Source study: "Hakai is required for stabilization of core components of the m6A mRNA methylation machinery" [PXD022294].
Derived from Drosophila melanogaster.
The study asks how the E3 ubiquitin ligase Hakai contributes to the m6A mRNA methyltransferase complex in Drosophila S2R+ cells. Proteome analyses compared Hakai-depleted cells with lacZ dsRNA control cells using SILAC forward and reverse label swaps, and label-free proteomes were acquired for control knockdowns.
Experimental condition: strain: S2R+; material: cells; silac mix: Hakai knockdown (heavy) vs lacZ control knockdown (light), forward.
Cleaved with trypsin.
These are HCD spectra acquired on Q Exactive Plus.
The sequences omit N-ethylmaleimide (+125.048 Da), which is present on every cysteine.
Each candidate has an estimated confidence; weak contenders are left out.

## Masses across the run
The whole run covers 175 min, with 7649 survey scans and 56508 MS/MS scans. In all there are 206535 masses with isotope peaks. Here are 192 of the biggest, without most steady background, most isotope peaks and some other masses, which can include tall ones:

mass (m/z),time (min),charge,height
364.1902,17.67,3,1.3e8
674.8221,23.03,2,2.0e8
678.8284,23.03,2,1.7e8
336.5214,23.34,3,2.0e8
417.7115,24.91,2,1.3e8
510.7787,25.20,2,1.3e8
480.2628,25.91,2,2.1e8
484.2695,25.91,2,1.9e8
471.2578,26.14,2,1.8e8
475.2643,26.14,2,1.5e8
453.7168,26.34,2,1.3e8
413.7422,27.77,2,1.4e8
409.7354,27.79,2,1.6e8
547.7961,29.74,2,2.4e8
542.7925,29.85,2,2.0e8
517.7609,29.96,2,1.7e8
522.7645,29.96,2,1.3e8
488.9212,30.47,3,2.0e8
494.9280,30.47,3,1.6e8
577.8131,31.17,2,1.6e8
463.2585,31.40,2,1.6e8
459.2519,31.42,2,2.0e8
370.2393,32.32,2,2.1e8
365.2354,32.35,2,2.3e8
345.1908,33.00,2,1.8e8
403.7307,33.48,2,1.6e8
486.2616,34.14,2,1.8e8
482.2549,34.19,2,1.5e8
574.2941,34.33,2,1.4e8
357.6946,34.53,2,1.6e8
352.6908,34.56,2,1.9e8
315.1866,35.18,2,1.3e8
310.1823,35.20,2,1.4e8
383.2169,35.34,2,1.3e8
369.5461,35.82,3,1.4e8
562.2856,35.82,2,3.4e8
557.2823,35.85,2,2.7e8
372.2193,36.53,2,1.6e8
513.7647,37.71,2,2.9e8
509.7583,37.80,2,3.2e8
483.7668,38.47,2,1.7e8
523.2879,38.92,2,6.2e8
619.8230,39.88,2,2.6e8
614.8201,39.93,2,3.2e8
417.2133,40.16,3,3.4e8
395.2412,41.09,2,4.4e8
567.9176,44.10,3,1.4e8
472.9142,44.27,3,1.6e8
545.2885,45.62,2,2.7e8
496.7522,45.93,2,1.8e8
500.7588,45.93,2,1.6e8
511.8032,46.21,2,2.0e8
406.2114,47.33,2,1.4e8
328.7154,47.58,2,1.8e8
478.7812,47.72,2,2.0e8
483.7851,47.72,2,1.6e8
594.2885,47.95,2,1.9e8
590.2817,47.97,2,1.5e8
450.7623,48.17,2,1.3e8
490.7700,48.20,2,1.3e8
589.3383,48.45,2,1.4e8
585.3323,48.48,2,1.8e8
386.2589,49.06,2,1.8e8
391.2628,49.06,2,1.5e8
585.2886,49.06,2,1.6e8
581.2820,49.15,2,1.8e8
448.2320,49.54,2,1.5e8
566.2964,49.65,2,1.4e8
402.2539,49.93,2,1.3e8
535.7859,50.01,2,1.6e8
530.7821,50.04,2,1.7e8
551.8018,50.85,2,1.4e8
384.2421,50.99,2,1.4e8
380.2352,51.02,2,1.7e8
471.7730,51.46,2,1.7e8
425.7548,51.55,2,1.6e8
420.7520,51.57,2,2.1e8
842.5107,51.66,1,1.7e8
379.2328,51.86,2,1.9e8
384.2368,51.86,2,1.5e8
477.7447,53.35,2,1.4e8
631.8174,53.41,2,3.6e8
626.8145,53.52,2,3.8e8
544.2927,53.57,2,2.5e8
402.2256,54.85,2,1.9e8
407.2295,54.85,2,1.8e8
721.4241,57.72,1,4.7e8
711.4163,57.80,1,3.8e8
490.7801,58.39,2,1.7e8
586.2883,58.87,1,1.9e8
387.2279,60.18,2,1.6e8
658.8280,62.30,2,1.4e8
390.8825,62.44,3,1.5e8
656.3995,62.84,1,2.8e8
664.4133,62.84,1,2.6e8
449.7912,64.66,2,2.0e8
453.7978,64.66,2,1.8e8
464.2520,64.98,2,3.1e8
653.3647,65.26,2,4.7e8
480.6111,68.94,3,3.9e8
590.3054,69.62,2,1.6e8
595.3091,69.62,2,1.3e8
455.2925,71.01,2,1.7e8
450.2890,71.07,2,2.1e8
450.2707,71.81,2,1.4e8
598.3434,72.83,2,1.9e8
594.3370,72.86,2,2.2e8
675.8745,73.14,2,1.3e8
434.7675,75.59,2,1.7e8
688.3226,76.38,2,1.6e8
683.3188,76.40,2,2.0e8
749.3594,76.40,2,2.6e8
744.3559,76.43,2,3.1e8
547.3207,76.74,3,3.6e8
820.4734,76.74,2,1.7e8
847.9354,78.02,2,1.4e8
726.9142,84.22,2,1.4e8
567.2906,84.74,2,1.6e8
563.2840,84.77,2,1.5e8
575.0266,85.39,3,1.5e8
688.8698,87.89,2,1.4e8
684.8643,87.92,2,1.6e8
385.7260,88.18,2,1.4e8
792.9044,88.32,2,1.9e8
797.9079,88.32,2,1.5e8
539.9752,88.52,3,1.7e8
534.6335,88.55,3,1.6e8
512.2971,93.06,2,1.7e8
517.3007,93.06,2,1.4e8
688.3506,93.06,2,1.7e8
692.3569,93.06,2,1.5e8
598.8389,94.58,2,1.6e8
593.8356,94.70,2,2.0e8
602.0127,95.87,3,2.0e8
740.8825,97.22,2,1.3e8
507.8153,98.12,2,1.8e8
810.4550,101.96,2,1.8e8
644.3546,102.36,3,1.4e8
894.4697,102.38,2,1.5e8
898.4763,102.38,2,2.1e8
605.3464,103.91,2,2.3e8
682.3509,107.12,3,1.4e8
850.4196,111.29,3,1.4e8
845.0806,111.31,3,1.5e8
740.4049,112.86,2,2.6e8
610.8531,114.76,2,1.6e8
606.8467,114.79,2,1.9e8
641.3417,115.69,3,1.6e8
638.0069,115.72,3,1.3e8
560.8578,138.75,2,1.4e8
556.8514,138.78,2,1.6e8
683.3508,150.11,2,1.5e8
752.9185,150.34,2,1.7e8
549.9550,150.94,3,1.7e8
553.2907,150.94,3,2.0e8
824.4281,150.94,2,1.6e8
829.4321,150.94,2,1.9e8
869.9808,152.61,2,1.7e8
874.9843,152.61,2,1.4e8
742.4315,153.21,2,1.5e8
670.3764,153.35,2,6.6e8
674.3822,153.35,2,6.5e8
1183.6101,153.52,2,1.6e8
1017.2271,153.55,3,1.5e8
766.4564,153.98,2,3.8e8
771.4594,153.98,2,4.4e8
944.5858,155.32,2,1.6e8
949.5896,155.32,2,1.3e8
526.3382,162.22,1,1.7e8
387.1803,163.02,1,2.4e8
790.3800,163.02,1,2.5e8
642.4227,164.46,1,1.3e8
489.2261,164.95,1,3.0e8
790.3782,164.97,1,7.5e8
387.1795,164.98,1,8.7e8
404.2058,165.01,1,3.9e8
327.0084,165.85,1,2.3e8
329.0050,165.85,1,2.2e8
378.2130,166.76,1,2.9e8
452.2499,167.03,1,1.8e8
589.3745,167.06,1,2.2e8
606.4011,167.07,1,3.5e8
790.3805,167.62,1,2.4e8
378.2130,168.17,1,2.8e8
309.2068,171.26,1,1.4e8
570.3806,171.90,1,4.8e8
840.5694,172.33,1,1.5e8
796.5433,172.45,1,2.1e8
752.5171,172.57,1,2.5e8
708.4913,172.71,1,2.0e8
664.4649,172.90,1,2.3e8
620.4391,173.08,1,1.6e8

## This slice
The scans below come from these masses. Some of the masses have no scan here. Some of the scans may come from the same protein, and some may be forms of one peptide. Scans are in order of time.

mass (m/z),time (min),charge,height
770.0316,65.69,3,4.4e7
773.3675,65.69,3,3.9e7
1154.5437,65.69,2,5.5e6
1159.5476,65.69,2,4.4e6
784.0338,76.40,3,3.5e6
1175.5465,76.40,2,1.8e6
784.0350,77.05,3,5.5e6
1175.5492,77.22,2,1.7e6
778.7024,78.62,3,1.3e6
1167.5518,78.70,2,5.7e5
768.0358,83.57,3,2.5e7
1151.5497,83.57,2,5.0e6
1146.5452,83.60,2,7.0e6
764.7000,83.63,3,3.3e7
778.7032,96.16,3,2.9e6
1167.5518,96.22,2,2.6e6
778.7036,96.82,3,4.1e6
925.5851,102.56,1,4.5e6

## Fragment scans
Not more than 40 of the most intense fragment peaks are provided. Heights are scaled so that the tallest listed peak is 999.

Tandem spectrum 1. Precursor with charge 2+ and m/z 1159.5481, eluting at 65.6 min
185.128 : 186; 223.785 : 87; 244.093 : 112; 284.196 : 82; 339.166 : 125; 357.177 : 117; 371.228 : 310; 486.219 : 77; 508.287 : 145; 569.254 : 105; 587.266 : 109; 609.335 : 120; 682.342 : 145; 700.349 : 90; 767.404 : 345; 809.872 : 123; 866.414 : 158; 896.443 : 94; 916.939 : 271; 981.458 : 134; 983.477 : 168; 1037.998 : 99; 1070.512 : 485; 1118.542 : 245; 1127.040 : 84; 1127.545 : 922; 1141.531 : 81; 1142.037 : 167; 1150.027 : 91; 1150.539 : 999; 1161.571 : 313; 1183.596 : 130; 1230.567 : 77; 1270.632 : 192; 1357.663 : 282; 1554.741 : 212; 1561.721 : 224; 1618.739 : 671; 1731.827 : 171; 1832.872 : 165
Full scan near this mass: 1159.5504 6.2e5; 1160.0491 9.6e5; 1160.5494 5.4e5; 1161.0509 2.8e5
Matched peaks:
- 185.13: y1
- 244.09: b2
- 284.20: y2
- 339.17: b3-H2O
- 357.18: b3
- 371.23: y3
- 486.22: b4
- 508.29: y4
- 569.25: b5-H2O
- 587.27: b5
- 609.34: y5
- 682.34: b6-H2O
- 700.35: b6
- 767.40: y7
- 809.87: y16²⁺
- 866.41: y17²⁺
- 896.44: y8
- 916.94: y18²⁺
- 981.46: y19²⁺
- 983.48: y9
- 1038.00: y20²⁺
- 1070.51: y10
- 1127.55: precursor-CH4SO²⁺
- 1150.54: precursor-H2O²⁺
- 1183.60: y11
- 1230.57: b12-H2O
- 1270.63: y12
- 1357.66: y13
- 1554.74: y16-CH4SO
- 1561.72: y15
- 1618.74: y16
- 1731.83: y17
- 1832.87: y18
Candidate peptides: {"ENLETLGGM[Oxidation]SSISSEGTTHSVR[Label:13C(6)15N(4)]": "99%"}

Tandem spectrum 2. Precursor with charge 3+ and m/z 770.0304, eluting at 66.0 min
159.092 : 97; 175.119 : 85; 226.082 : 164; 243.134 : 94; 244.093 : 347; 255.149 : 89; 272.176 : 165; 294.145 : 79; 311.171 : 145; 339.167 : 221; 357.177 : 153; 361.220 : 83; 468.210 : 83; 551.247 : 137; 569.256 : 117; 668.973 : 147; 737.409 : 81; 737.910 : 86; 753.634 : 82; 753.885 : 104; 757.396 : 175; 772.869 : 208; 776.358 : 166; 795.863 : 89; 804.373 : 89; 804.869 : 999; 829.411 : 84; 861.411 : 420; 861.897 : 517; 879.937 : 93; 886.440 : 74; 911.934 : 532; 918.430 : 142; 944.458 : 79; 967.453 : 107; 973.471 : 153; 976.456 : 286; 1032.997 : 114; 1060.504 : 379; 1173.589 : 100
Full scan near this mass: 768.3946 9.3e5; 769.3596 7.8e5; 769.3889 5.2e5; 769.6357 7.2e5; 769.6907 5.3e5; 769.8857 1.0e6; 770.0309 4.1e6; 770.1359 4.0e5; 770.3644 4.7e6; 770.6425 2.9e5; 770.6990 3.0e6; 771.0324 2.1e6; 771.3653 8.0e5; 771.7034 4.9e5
Against scan 1, the neutral mass is about 10.01 Da lighter. The peaks in common include scan 1's b2 and b3. Shifted by that mass: that scan's y1 to 175.12, y3 to 361.22, y7 to 757.40, y8 to 886.44, y9 to 973.47.
Matched peaks:
- 175.12: y1
- 226.08: b2-H2O
- 243.13: LE internal
- 244.09: b2
- 339.17: b3-H2O
- 357.18: b3
- 361.22: y3
- 468.21: b4-H2O
- 569.26: b5-H2O
- 757.40: y7
- 772.87: y16-CH4SO²⁺
- 776.36: y15²⁺
- 795.86: y16-H2O²⁺
- 804.87: y16²⁺
- 829.41: y17-CH4SO²⁺
- 861.41: y17²⁺
- 879.94: y18-CH4SO²⁺
- 886.44: y8
- 911.93: y18²⁺
- 944.46: y19-CH4SO²⁺
- 967.45: y19-H2O²⁺
- 973.47: y9
- 976.46: y19²⁺
- 1033.00: y20²⁺
- 1060.50: y10
- 1173.59: y11
Candidate peptides: {"ENLETLGGM[Oxidation]SSISSEGTTHSVR": "99%"}

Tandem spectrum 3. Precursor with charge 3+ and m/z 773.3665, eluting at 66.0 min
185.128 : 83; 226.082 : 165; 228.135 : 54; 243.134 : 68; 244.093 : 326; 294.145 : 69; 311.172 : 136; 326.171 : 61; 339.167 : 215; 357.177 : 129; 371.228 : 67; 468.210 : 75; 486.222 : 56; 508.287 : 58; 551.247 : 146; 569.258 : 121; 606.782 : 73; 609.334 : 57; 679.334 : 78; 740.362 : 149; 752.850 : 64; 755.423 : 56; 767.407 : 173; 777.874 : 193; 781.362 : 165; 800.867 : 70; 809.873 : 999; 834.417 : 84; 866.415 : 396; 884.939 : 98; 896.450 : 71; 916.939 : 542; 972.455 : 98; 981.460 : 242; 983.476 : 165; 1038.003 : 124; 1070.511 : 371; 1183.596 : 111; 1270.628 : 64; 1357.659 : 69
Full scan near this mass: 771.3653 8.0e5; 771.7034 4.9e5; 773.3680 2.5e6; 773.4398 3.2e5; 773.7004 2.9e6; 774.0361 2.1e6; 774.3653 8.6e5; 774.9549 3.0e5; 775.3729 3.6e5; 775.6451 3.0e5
The same neutral mass as scan 1, at another charge and at about the same time. The peaks in common include that scan's y11, y12, y13, y16²⁺, y17²⁺, y18²⁺, y19²⁺ and y20²⁺.
Matched peaks:
- 185.13: y1
- 226.08: b2-H2O
- 228.14: NL internal
- 243.13: LE internal
- 244.09: b2
- 339.17: b3-H2O
- 357.18: b3
- 371.23: y3
- 468.21: b4-H2O
- 486.22: b4
- 508.29: y4
- 569.26: b5-H2O
- 609.33: y5
- 679.33: y13²⁺
- 752.85: y14²⁺
- 767.41: y7
- 777.87: y16-CH4SO²⁺
- 781.36: y15²⁺
- 800.87: y16-H2O²⁺
- 809.87: y16²⁺
- 834.42: y17-CH4SO²⁺
- 866.42: y17²⁺
- 884.94: y18-CH4SO²⁺
- 896.45: y8
- 916.94: y18²⁺
- 972.46: y19-H2O²⁺
- 981.46: y19²⁺
- 983.48: y9
- 1038.00: y20²⁺
- 1070.51: y10
- 1183.60: y11
- 1270.63: y12
- 1357.66: y13
Candidate peptides: {"ENLETLGGM[Oxidation]SSISSEGTTHSVR[Label:13C(6)15N(4)]": "99%"}

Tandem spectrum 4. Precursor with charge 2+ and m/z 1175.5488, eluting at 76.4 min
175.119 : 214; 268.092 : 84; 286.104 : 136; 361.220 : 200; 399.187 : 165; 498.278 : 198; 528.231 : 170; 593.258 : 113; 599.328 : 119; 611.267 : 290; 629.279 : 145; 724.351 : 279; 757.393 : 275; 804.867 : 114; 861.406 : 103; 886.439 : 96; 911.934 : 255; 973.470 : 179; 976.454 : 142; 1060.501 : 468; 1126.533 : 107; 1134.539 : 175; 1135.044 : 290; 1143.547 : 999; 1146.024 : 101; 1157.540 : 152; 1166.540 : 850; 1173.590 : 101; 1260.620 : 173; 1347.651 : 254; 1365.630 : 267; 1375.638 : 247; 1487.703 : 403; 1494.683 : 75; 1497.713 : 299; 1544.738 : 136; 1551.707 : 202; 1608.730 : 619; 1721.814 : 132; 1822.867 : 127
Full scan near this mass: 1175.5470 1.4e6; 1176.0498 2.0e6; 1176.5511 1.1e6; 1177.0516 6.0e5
Relative to scan 2, the neutral mass is about 42.01 Da heavier. Recurring here: that scan's y8, y9, y10, y11, y16²⁺, y17²⁺, y18²⁺ and y19²⁺. Shifted by that mass: scan 2's b2 to 286.10, b3 to 399.19.
Matched peaks:
- 175.12: y1
- 268.09: b2-H2O
- 286.10: b2
- 361.22: y3
- 399.19: b3
- 498.28: y4
- 528.23: b4
- 599.33: y5
- 611.27: b5-H2O
- 629.28: b5
- 724.35: b6-H2O
- 757.39: y7
- 804.87: y16²⁺
- 861.41: y17²⁺
- 886.44: y8
- 911.93: y18²⁺
- 973.47: y9
- 976.45: y19²⁺
- 1060.50: y10
- 1143.55: precursor-CH4SO²⁺
- 1166.54: precursor-H2O²⁺
- 1173.59: y11
- 1260.62: y12
- 1347.65: y13
- 1487.70: y15-CH4SO
- 1494.68: y14
- 1544.74: y16-CH4SO
- 1551.71: y15
- 1608.73: y16
- 1721.81: y17
- 1822.87: y18
Candidate peptides: {"[Acetyl]-ENLETLGGM[Oxidation]SSISSEGTTHSVR": "90%"}

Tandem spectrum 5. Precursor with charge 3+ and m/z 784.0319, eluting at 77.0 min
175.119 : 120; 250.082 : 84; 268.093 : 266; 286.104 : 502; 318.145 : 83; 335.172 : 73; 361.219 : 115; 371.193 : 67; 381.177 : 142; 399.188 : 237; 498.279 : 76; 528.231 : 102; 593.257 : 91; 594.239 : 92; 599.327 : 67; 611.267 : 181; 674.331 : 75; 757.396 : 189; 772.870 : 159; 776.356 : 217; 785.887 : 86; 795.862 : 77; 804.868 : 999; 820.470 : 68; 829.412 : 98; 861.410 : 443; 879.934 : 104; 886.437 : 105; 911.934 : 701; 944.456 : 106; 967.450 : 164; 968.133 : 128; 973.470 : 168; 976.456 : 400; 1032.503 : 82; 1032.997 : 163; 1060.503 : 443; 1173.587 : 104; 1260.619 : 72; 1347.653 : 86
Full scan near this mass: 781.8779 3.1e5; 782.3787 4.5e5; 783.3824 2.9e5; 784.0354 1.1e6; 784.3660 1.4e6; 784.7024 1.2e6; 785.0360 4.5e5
The same neutral mass as scan 4, at another charge. Recurring here: that scan's y10, y11, y12, y13, y16²⁺, y17²⁺, y18²⁺ and y19²⁺.
Matched peaks:
- 175.12: y1
- 268.09: b2-H2O
- 286.10: b2
- 361.22: y3
- 371.19: a3
- 381.18: b3-H2O
- 399.19: b3
- 498.28: y4
- 528.23: b4
- 599.33: y5
- 611.27: b5-H2O
- 674.33: y13²⁺
- 757.40: y7
- 772.87: y16-CH4SO²⁺
- 776.36: y15²⁺
- 795.86: y16-H2O²⁺
- 804.87: y16²⁺
- 829.41: y17-CH4SO²⁺
- 861.41: y17²⁺
- 879.93: y18-CH4SO²⁺
- 886.44: y8
- 911.93: y18²⁺
- 944.46: y19-CH4SO²⁺
- 967.45: y19-H2O²⁺
- 973.47: y9
- 976.46: y19²⁺
- 1033.00: y20²⁺
- 1060.50: y10
- 1173.59: y11
- 1260.62: y12
- 1347.65: y13
Candidate peptides: {"[Acetyl]-ENLETLGGM[Oxidation]SSISSEGTTHSVR": "80%"}

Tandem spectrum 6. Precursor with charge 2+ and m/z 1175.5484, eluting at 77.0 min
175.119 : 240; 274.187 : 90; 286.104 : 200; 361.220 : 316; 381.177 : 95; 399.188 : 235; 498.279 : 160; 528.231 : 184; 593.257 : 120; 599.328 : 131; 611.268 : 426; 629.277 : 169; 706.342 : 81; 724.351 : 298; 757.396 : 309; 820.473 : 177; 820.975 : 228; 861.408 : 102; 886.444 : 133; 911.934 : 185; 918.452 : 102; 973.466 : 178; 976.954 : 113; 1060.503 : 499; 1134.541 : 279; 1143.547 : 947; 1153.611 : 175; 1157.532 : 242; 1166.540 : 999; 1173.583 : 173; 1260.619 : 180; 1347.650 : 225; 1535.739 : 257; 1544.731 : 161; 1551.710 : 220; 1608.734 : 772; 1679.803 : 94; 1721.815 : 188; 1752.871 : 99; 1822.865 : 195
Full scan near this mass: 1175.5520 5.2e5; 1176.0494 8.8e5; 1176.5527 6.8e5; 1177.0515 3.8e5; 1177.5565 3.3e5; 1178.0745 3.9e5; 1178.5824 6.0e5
Same precursor as scan 4. Recurring here: that scan's y12, y13, y15, y16, y17, y17²⁺, y18 and y18²⁺.
Matched peaks:
- 175.12: y1
- 274.19: y2
- 286.10: b2
- 361.22: y3
- 381.18: b3-H2O
- 399.19: b3
- 498.28: y4
- 528.23: b4
- 599.33: y5
- 611.27: b5-H2O
- 629.28: b5
- 724.35: b6-H2O
- 757.40: y7
- 861.41: y17²⁺
- 886.44: y8
- 911.93: y18²⁺
- 973.47: y9
- 1060.50: y10
- 1143.55: precursor-CH4SO²⁺
- 1166.54: precursor-H2O²⁺
- 1173.58: y11
- 1260.62: y12
- 1347.65: y13
- 1544.73: y16-CH4SO
- 1551.71: y15
- 1608.73: y16
- 1721.82: y17
- 1822.87: y18
Candidate peptides: {"[Acetyl]-ENLETLGGM[Oxidation]SSISSEGTTHSVR": "90%"}

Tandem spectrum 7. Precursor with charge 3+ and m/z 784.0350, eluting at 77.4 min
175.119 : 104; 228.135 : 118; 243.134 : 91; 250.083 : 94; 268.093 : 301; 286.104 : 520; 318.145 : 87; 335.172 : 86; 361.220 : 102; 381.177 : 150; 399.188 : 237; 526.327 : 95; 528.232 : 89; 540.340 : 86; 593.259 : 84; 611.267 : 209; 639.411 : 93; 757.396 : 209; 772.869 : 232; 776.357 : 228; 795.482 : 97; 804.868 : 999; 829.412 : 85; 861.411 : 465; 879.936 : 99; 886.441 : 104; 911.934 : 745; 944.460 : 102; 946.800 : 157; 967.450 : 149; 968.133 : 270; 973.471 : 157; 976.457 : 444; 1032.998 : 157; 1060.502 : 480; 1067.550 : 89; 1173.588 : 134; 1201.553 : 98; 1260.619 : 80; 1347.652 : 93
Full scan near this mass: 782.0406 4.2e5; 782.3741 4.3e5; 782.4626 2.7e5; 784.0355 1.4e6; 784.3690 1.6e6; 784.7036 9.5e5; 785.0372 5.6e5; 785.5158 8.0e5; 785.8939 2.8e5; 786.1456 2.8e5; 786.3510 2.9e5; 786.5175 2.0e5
The same neutral mass as scan 4, at another charge. Recurring here: that scan's y10, y11, y12, y13, y16²⁺, y17²⁺, y18²⁺ and y19²⁺.
Matched peaks:
- 175.12: y1
- 228.14: NL internal
- 243.13: LE internal
- 268.09: b2-H2O
- 286.10: b2
- 361.22: y3
- 381.18: b3-H2O
- 399.19: b3
- 528.23: b4
- 611.27: b5-H2O
- 757.40: y7
- 772.87: y16-CH4SO²⁺
- 776.36: y15²⁺
- 804.87: y16²⁺
- 829.41: y17-CH4SO²⁺
- 861.41: y17²⁺
- 879.94: y18-CH4SO²⁺
- 886.44: y8
- 911.93: y18²⁺
- 944.46: y19-CH4SO²⁺
- 967.45: y19-H2O²⁺
- 973.47: y9
- 976.46: y19²⁺
- 1033.00: y20²⁺
- 1060.50: y10
- 1173.59: y11
- 1260.62: y12
- 1347.65: y13
Candidate peptides: {"[Acetyl]-ENLETLGGM[Oxidation]SSISSEGTTHSVR": "80%"}

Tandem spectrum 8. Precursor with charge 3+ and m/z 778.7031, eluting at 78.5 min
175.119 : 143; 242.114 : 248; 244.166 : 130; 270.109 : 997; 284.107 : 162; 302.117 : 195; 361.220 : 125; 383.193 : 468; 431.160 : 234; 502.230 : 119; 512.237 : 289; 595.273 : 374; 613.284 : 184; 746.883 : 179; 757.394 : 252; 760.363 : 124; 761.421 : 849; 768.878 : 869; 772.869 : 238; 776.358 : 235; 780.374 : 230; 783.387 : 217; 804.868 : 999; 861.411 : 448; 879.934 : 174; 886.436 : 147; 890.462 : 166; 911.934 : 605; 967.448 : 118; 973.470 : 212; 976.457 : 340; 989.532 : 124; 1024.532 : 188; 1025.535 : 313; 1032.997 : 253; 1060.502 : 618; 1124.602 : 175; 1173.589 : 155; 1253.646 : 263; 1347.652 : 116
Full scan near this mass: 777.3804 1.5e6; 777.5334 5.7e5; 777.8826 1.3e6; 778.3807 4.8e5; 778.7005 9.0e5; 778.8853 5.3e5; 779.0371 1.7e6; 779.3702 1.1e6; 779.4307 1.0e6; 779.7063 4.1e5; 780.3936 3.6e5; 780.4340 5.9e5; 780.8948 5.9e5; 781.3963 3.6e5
Relative to scan 2, this peptide measures about 26.02 Da heavier. Recurring here: scan 2's y10, y11, y15²⁺, y16²⁺, y17²⁺, y18²⁺, y19²⁺ and y20²⁺. Moved by the same mass: scan 2's b2 to 270.11, b3 to 383.19.
Matched peaks:
- 175.12: y1
- 242.11: a2
- 270.11: b2
- 361.22: y3
- 383.19: b3
- 512.24: b4
- 595.27: b5-H2O
- 613.28: b5
- 757.39: y7
- 772.87: y16-CH4SO²⁺
- 776.36: y15²⁺
- 783.39: b7
- 804.87: y16²⁺
- 861.41: y17²⁺
- 879.93: y18-CH4SO²⁺
- 886.44: y8
- 911.93: y18²⁺
- 967.45: y19-H2O²⁺
- 973.47: y9
- 976.46: y19²⁺
- 1033.00: y20²⁺
- 1060.50: y10
- 1173.59: y11
- 1347.65: y13
Candidate peptides: {"[Delta:H(2)C(2)]-ENLETLGGM[Oxidation]SSISSEGTTHSVR": "90%"}

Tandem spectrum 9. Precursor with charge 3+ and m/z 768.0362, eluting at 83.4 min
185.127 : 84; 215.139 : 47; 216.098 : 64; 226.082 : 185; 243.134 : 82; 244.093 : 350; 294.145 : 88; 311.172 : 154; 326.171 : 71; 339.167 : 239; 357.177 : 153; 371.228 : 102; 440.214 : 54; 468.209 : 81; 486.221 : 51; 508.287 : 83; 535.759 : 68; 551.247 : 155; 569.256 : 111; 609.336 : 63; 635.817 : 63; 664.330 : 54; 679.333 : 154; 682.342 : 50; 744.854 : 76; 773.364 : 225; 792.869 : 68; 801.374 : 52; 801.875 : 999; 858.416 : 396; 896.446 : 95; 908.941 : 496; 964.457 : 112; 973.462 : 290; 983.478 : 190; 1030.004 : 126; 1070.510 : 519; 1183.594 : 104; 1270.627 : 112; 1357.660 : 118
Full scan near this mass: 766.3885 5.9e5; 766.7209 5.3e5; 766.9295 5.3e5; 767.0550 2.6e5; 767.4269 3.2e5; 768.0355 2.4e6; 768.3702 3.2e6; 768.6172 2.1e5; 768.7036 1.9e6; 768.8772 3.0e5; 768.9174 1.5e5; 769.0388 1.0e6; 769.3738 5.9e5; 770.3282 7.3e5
Relative to scan 3, the neutral mass is about 15.99 Da lighter. Recurring here: that scan's y5, y8, y9, y10, y11, y12, y13 and y13²⁺. Shifted by that mass, divided by the ion's charge: scan 3's y14²⁺ to 744.85, y15²⁺ to 773.36, y16²⁺ to 801.88, y17²⁺ to 858.42, y18²⁺ to 908.94.
Matched peaks:
- 185.13: y1
- 215.14: TL internal
- 216.10: a2
- 226.08: b2-H2O
- 243.13: LE internal
- 244.09: b2
- 339.17: b3-H2O
- 357.18: b3
- 371.23: y3
- 440.21: y8-NH3²⁺
- 468.21: b4-H2O
- 486.22: b4
- 508.29: y4
- 535.76: y10²⁺
- 569.26: b5-H2O
- 609.34: y5
- 635.82: y12²⁺
- 679.33: y13²⁺
- 682.34: b6-H2O
- 744.85: y14²⁺
- 773.36: y15²⁺
- 792.87: y16-H2O²⁺
- 801.88: y16²⁺
- 858.42: y17²⁺
- 896.45: y8
- 908.94: y18²⁺
- 964.46: y19-H2O²⁺
- 973.46: y19²⁺
- 983.48: y9
- 1030.00: y20²⁺
- 1070.51: y10
- 1183.59: y11
- 1270.63: y12
- 1357.66: y13
Candidate peptides: {"ENLETLGGMSSISSEGTTHSVR[Label:13C(6)15N(4)]": "99%"}

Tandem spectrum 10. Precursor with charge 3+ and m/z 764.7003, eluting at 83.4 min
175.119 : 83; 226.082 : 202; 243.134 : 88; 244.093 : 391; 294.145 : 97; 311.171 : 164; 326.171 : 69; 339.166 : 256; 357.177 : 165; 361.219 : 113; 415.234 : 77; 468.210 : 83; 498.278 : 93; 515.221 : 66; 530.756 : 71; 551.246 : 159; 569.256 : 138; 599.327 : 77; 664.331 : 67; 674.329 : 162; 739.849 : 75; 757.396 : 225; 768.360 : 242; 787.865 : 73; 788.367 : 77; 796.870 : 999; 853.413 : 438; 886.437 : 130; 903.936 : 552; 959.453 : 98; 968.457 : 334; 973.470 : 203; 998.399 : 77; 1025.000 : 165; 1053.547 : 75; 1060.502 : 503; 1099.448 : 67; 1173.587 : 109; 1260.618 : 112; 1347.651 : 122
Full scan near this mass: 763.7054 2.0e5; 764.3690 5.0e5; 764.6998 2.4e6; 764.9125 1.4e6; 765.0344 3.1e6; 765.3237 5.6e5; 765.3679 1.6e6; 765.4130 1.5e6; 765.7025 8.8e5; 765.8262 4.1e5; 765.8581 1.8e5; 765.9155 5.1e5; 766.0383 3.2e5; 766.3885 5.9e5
Compared with scan 9, this peptide measures about 10.01 Da lighter. The peaks in common include that scan's b2 and b3. Shifted by that mass: that scan's y1 to 175.12, y3 to 361.22, y4 to 498.28, y5 to 599.33, y8 to 886.44.
Matched peaks:
- 175.12: y1
- 226.08: b2-H2O
- 243.13: LE internal
- 244.09: b2
- 339.17: b3-H2O
- 357.18: b3
- 361.22: y3
- 468.21: b4-H2O
- 498.28: y4
- 530.76: y10²⁺
- 569.26: b5-H2O
- 599.33: y5
- 674.33: y13²⁺
- 739.85: y14²⁺
- 757.40: y7
- 768.36: y15²⁺
- 787.87: y16-H2O²⁺
- 788.37: y16-H2O²⁺+i
- 796.87: y16²⁺
- 853.41: y17²⁺
- 886.44: y8
- 903.94: y18²⁺
- 959.45: y19-H2O²⁺
- 968.46: y19²⁺
- 973.47: y9
- 1025.00: y20²⁺
- 1060.50: y10
- 1173.59: y11
- 1260.62: y12
- 1347.65: y13
Candidate peptides: {"ENLETLGGMSSISSEGTTHSVR": "99%"}

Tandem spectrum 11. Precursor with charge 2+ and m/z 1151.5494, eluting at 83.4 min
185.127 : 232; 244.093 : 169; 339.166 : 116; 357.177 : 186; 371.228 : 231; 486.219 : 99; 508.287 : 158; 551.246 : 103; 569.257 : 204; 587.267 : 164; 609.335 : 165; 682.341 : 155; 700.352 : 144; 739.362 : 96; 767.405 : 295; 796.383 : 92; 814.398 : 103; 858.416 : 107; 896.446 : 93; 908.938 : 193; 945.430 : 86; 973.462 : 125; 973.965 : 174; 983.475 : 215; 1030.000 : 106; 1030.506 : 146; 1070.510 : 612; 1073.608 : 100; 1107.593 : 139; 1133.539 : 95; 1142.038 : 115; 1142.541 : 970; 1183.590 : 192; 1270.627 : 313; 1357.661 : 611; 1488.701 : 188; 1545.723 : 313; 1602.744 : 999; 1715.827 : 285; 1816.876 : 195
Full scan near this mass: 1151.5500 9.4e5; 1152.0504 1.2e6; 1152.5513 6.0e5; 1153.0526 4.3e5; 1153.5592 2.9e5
Same neutral mass as scan 9, in a different charge state and at about the same time. Recurring here: scan 9's y10, y11, y12, y13, y17²⁺, y18²⁺, y19²⁺ and y20²⁺.
Matched peaks:
- 185.13: y1
- 244.09: b2
- 339.17: b3-H2O
- 357.18: b3
- 371.23: y3
- 486.22: b4
- 508.29: y4
- 569.26: b5-H2O
- 587.27: b5
- 609.34: y5
- 682.34: b6-H2O
- 700.35: b6
- 739.36: b7-H2O
- 767.41: y7
- 796.38: b8-H2O
- 814.40: b8
- 858.42: y17²⁺
- 896.45: y8
- 908.94: y18²⁺
- 945.43: b9
- 973.46: y19²⁺
- 973.97: y19²⁺+i
- 983.48: y9
- 1030.00: y20²⁺
- 1030.51: y20²⁺+i
- 1070.51: y10
- 1142.54: precursor-H2O²⁺
- 1183.59: y11
- 1270.63: y12
- 1357.66: y13
- 1488.70: y14
- 1545.72: y15
- 1602.74: y16
- 1715.83: y17
- 1816.88: y18
Candidate peptides: {"ENLETLGGMSSISSEGTTHSVR[Label:13C(6)15N(4)]": "99%"}

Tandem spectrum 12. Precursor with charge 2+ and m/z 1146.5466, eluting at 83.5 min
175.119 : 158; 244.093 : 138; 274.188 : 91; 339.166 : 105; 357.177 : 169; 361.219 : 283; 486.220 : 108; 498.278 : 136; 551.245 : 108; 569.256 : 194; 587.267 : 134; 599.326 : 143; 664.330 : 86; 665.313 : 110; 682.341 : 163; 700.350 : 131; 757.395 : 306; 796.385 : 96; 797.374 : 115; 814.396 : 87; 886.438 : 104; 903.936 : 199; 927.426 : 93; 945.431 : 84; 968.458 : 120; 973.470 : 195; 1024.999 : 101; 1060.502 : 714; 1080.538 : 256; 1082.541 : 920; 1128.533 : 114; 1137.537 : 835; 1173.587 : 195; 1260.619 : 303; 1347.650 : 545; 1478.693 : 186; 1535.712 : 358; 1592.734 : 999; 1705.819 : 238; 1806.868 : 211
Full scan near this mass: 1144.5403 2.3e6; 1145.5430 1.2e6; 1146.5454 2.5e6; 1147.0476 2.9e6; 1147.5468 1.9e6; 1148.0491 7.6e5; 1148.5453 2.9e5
Same neutral mass as scan 10, at another charge and at about the same time. The peaks in common include scan 10's y9, y10, y11, y12, y13, y18²⁺, y19²⁺ and y20²⁺.
Matched peaks:
- 175.12: y1
- 244.09: b2
- 274.19: y2
- 339.17: b3-H2O
- 357.18: b3
- 361.22: y3
- 486.22: b4
- 498.28: y4
- 569.26: b5-H2O
- 587.27: b5
- 599.33: y5
- 682.34: b6-H2O
- 700.35: b6
- 757.40: y7
- 796.39: b8-H2O
- 797.37: b8-NH3
- 814.40: b8
- 886.44: y8
- 903.94: y18²⁺
- 927.43: b9-H2O
- 945.43: b9
- 968.46: y19²⁺
- 973.47: y9
- 1025.00: y20²⁺
- 1060.50: y10
- 1137.54: precursor-H2O²⁺
- 1173.59: y11
- 1260.62: y12
- 1347.65: y13
- 1478.69: y14
- 1705.82: y17
- 1806.87: y18
Candidate peptides: {"ENLETLGGMSSISSEGTTHSVR": "99%"}

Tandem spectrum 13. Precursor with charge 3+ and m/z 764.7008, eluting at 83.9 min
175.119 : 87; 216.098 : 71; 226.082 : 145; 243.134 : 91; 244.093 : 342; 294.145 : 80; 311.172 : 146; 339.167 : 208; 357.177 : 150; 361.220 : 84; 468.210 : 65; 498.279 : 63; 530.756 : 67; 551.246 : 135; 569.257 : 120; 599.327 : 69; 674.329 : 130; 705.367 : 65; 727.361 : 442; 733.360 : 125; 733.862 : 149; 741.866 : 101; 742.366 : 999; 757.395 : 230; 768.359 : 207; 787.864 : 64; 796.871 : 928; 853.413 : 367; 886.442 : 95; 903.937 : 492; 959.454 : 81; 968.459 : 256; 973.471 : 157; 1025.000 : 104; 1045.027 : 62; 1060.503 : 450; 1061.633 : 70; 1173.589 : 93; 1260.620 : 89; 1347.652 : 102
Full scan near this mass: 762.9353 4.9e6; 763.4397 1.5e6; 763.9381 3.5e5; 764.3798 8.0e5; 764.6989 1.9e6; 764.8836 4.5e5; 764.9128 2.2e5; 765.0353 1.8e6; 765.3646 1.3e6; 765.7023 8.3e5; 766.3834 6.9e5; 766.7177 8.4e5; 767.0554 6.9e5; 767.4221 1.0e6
Same precursor as scan 10 and at about the same time. Recurring here: that scan's y13, y13²⁺, y15²⁺, y16²⁺, y17²⁺, y18²⁺, y19²⁺ and y20²⁺.
Matched peaks:
- 175.12: y1
- 216.10: a2
- 226.08: b2-H2O
- 243.13: LE internal
- 244.09: b2
- 339.17: b3-H2O
- 357.18: b3
- 361.22: y3
- 468.21: b4-H2O
- 498.28: y4
- 530.76: y10²⁺
- 569.26: b5-H2O
- 599.33: y5
- 674.33: y13²⁺
- 757.40: y7
- 768.36: y15²⁺
- 787.86: y16-H2O²⁺
- 796.87: y16²⁺
- 853.41: y17²⁺
- 886.44: y8
- 903.94: y18²⁺
- 959.45: y19-H2O²⁺
- 968.46: y19²⁺
- 973.47: y9
- 1025.00: y20²⁺
- 1060.50: y10
- 1173.59: y11
- 1260.62: y12
- 1347.65: y13
Candidate peptides: {"ENLETLGGMSSISSEGTTHSVR": "99%"}

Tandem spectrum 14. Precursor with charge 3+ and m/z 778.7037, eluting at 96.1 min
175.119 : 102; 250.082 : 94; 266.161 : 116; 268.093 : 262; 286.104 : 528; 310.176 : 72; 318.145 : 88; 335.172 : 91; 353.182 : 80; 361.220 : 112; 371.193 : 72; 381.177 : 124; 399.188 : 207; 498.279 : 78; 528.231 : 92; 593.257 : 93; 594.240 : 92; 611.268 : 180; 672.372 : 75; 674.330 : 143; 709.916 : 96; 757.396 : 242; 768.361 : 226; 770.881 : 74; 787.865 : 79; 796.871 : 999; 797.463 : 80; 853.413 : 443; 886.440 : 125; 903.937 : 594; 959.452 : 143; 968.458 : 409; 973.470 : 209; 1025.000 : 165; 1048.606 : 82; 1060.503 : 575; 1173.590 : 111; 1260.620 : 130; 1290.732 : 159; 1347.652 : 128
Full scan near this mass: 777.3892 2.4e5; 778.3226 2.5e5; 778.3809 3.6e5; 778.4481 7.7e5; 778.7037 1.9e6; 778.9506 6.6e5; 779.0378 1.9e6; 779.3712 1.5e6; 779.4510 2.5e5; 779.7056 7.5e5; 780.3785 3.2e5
Compared with scan 6, this peptide measures about 15.99 Da lighter. Shared peaks include that scan's y4, y7, y8, y9, y10, y11, y12 and y13. Moved by the same mass, divided by the ion's charge: that scan's y17²⁺ to 853.41, y18²⁺ to 903.94.
Matched peaks:
- 175.12: y1
- 268.09: b2-H2O
- 286.10: b2
- 361.22: y3
- 371.19: a3
- 381.18: b3-H2O
- 399.19: b3
- 498.28: y4
- 528.23: b4
- 611.27: b5-H2O
- 674.33: y13²⁺
- 757.40: y7
- 768.36: y15²⁺
- 787.87: y16-H2O²⁺
- 796.87: y16²⁺
- 853.41: y17²⁺
- 886.44: y8
- 903.94: y18²⁺
- 959.45: y19-H2O²⁺
- 968.46: y19²⁺
- 973.47: y9
- 1025.00: y20²⁺
- 1060.50: y10
- 1173.59: y11
- 1260.62: y12
- 1347.65: y13
Candidate peptides: {"[Acetyl]-ENLETLGGMSSISSEGTTHSVR": "80%"}

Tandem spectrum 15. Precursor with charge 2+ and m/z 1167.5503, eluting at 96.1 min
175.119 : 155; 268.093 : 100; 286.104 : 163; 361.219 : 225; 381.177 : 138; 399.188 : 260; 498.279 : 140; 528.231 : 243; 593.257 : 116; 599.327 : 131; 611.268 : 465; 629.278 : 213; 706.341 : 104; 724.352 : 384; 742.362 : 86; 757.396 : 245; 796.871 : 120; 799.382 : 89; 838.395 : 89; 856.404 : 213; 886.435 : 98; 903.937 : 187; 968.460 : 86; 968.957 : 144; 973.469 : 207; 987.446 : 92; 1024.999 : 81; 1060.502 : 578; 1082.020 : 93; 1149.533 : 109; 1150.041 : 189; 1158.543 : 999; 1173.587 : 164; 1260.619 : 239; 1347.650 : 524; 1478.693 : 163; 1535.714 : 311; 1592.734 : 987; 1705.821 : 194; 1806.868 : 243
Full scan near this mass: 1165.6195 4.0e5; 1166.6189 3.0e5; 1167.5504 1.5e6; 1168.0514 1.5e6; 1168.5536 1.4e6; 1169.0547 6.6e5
Relative to scan 6, the neutral mass is about 16.00 Da lighter. Recurring here: scan 6's y5, y7, y8, y9, y10, y11, y12 and y13. Shifted by that mass, divided by the ion's charge: scan 6's y15 to 1535.71, y16 to 1592.73, y17 to 1705.82, y18 to 1806.87, y18²⁺ to 903.94.
Matched peaks:
- 175.12: y1
- 268.09: b2-H2O
- 286.10: b2
- 361.22: y3
- 381.18: b3-H2O
- 399.19: b3
- 498.28: y4
- 528.23: b4
- 599.33: y5
- 611.27: b5-H2O
- 629.28: b5
- 724.35: b6-H2O
- 742.36: b6
- 757.40: y7
- 796.87: y16²⁺
- 799.38: b7
- 838.40: b8-H2O
- 856.40: b8
- 886.44: y8
- 903.94: y18²⁺
- 968.46: y19²⁺
- 968.96: y19²⁺+i
- 973.47: y9
- 987.45: b9
- 1025.00: y20²⁺
- 1060.50: y10
- 1082.02: y21²⁺
- 1158.54: precursor-H2O²⁺
- 1173.59: y11
- 1260.62: y12
- 1347.65: y13
- 1478.69: y14
- 1535.71: y15
- 1592.73: y16
- 1705.82: y17
- 1806.87: y18
Candidate peptides: {"[Acetyl]-ENLETLGGMSSISSEGTTHSVR": "90%"}

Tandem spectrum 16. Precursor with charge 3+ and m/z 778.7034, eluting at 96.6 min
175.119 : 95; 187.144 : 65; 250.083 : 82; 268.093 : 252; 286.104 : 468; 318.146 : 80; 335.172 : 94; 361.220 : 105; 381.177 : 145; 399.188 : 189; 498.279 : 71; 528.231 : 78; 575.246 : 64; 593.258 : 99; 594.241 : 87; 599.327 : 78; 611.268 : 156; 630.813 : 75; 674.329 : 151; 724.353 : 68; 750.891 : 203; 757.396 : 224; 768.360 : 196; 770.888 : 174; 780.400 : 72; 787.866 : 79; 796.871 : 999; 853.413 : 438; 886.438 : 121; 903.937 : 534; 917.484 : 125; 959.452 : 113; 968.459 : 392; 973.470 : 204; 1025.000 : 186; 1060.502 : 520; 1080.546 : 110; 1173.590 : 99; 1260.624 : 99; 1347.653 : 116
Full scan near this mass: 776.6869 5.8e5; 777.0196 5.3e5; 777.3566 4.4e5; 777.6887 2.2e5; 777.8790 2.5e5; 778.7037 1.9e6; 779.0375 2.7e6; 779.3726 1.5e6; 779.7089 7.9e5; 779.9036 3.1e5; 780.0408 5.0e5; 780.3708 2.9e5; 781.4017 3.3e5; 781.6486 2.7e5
Same neutral mass as scan 15, in a different charge state and at about the same time. The peaks in common include scan 15's y10, y11, y12, y13, y16²⁺, y18²⁺, y19²⁺ and y20²⁺.
Matched peaks:
- 175.12: y1
- 268.09: b2-H2O
- 286.10: b2
- 361.22: y3
- 381.18: b3-H2O
- 399.19: b3
- 498.28: y4
- 528.23: b4
- 599.33: y5
- 611.27: b5-H2O
- 630.81: y12²⁺
- 674.33: y13²⁺
- 724.35: b6-H2O
- 757.40: y7
- 768.36: y15²⁺
- 787.87: y16-H2O²⁺
- 796.87: y16²⁺
- 853.41: y17²⁺
- 886.44: y8
- 903.94: y18²⁺
- 959.45: y19-H2O²⁺
- 968.46: y19²⁺
- 973.47: y9
- 1025.00: y20²⁺
- 1060.50: y10
- 1173.59: y11
- 1260.62: y12
- 1347.65: y13
Candidate peptides: {"[Acetyl]-ENLETLGGMSSISSEGTTHSVR": "80%"}

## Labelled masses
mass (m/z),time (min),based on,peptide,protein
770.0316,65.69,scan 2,ENLETLGGM[Oxidation]SSISSEGTTHSVR,Fim
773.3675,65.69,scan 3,ENLETLGGM[Oxidation]SSISSEGTTHSVR[Label:13C(6)15N(4)],Fim
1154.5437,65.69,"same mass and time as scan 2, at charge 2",ENLETLGGM[Oxidation]SSISSEGTTHSVR,Fim
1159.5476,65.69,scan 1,ENLETLGGM[Oxidation]SSISSEGTTHSVR[Label:13C(6)15N(4)],Fim
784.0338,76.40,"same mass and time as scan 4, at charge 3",[Acetyl]-ENLETLGGM[Oxidation]SSISSEGTTHSVR,Fim
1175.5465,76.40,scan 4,[Acetyl]-ENLETLGGM[Oxidation]SSISSEGTTHSVR,Fim
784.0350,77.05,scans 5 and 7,[Acetyl]-ENLETLGGM[Oxidation]SSISSEGTTHSVR (uncertain),"Fim, if the peptide is right"
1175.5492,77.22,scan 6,[Acetyl]-ENLETLGGM[Oxidation]SSISSEGTTHSVR,Fim
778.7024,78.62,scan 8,[Delta:H(2)C(2)]-ENLETLGGM[Oxidation]SSISSEGTTHSVR,Fim
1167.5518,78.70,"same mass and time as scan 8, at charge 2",[Delta:H(2)C(2)]-ENLETLGGM[Oxidation]SSISSEGTTHSVR,Fim
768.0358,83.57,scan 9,ENLETLGGMSSISSEGTTHSVR[Label:13C(6)15N(4)],Fim
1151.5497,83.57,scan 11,ENLETLGGMSSISSEGTTHSVR[Label:13C(6)15N(4)],Fim
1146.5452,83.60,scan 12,ENLETLGGMSSISSEGTTHSVR,Fim
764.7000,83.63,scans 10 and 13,ENLETLGGMSSISSEGTTHSVR,Fim
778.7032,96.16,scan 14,[Acetyl]-ENLETLGGMSSISSEGTTHSVR (uncertain),"Fim, if the peptide is right"
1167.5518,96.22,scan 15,[Acetyl]-ENLETLGGMSSISSEGTTHSVR,Fim
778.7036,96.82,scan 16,[Acetyl]-ENLETLGGMSSISSEGTTHSVR (uncertain),"Fim, if the peptide is right"
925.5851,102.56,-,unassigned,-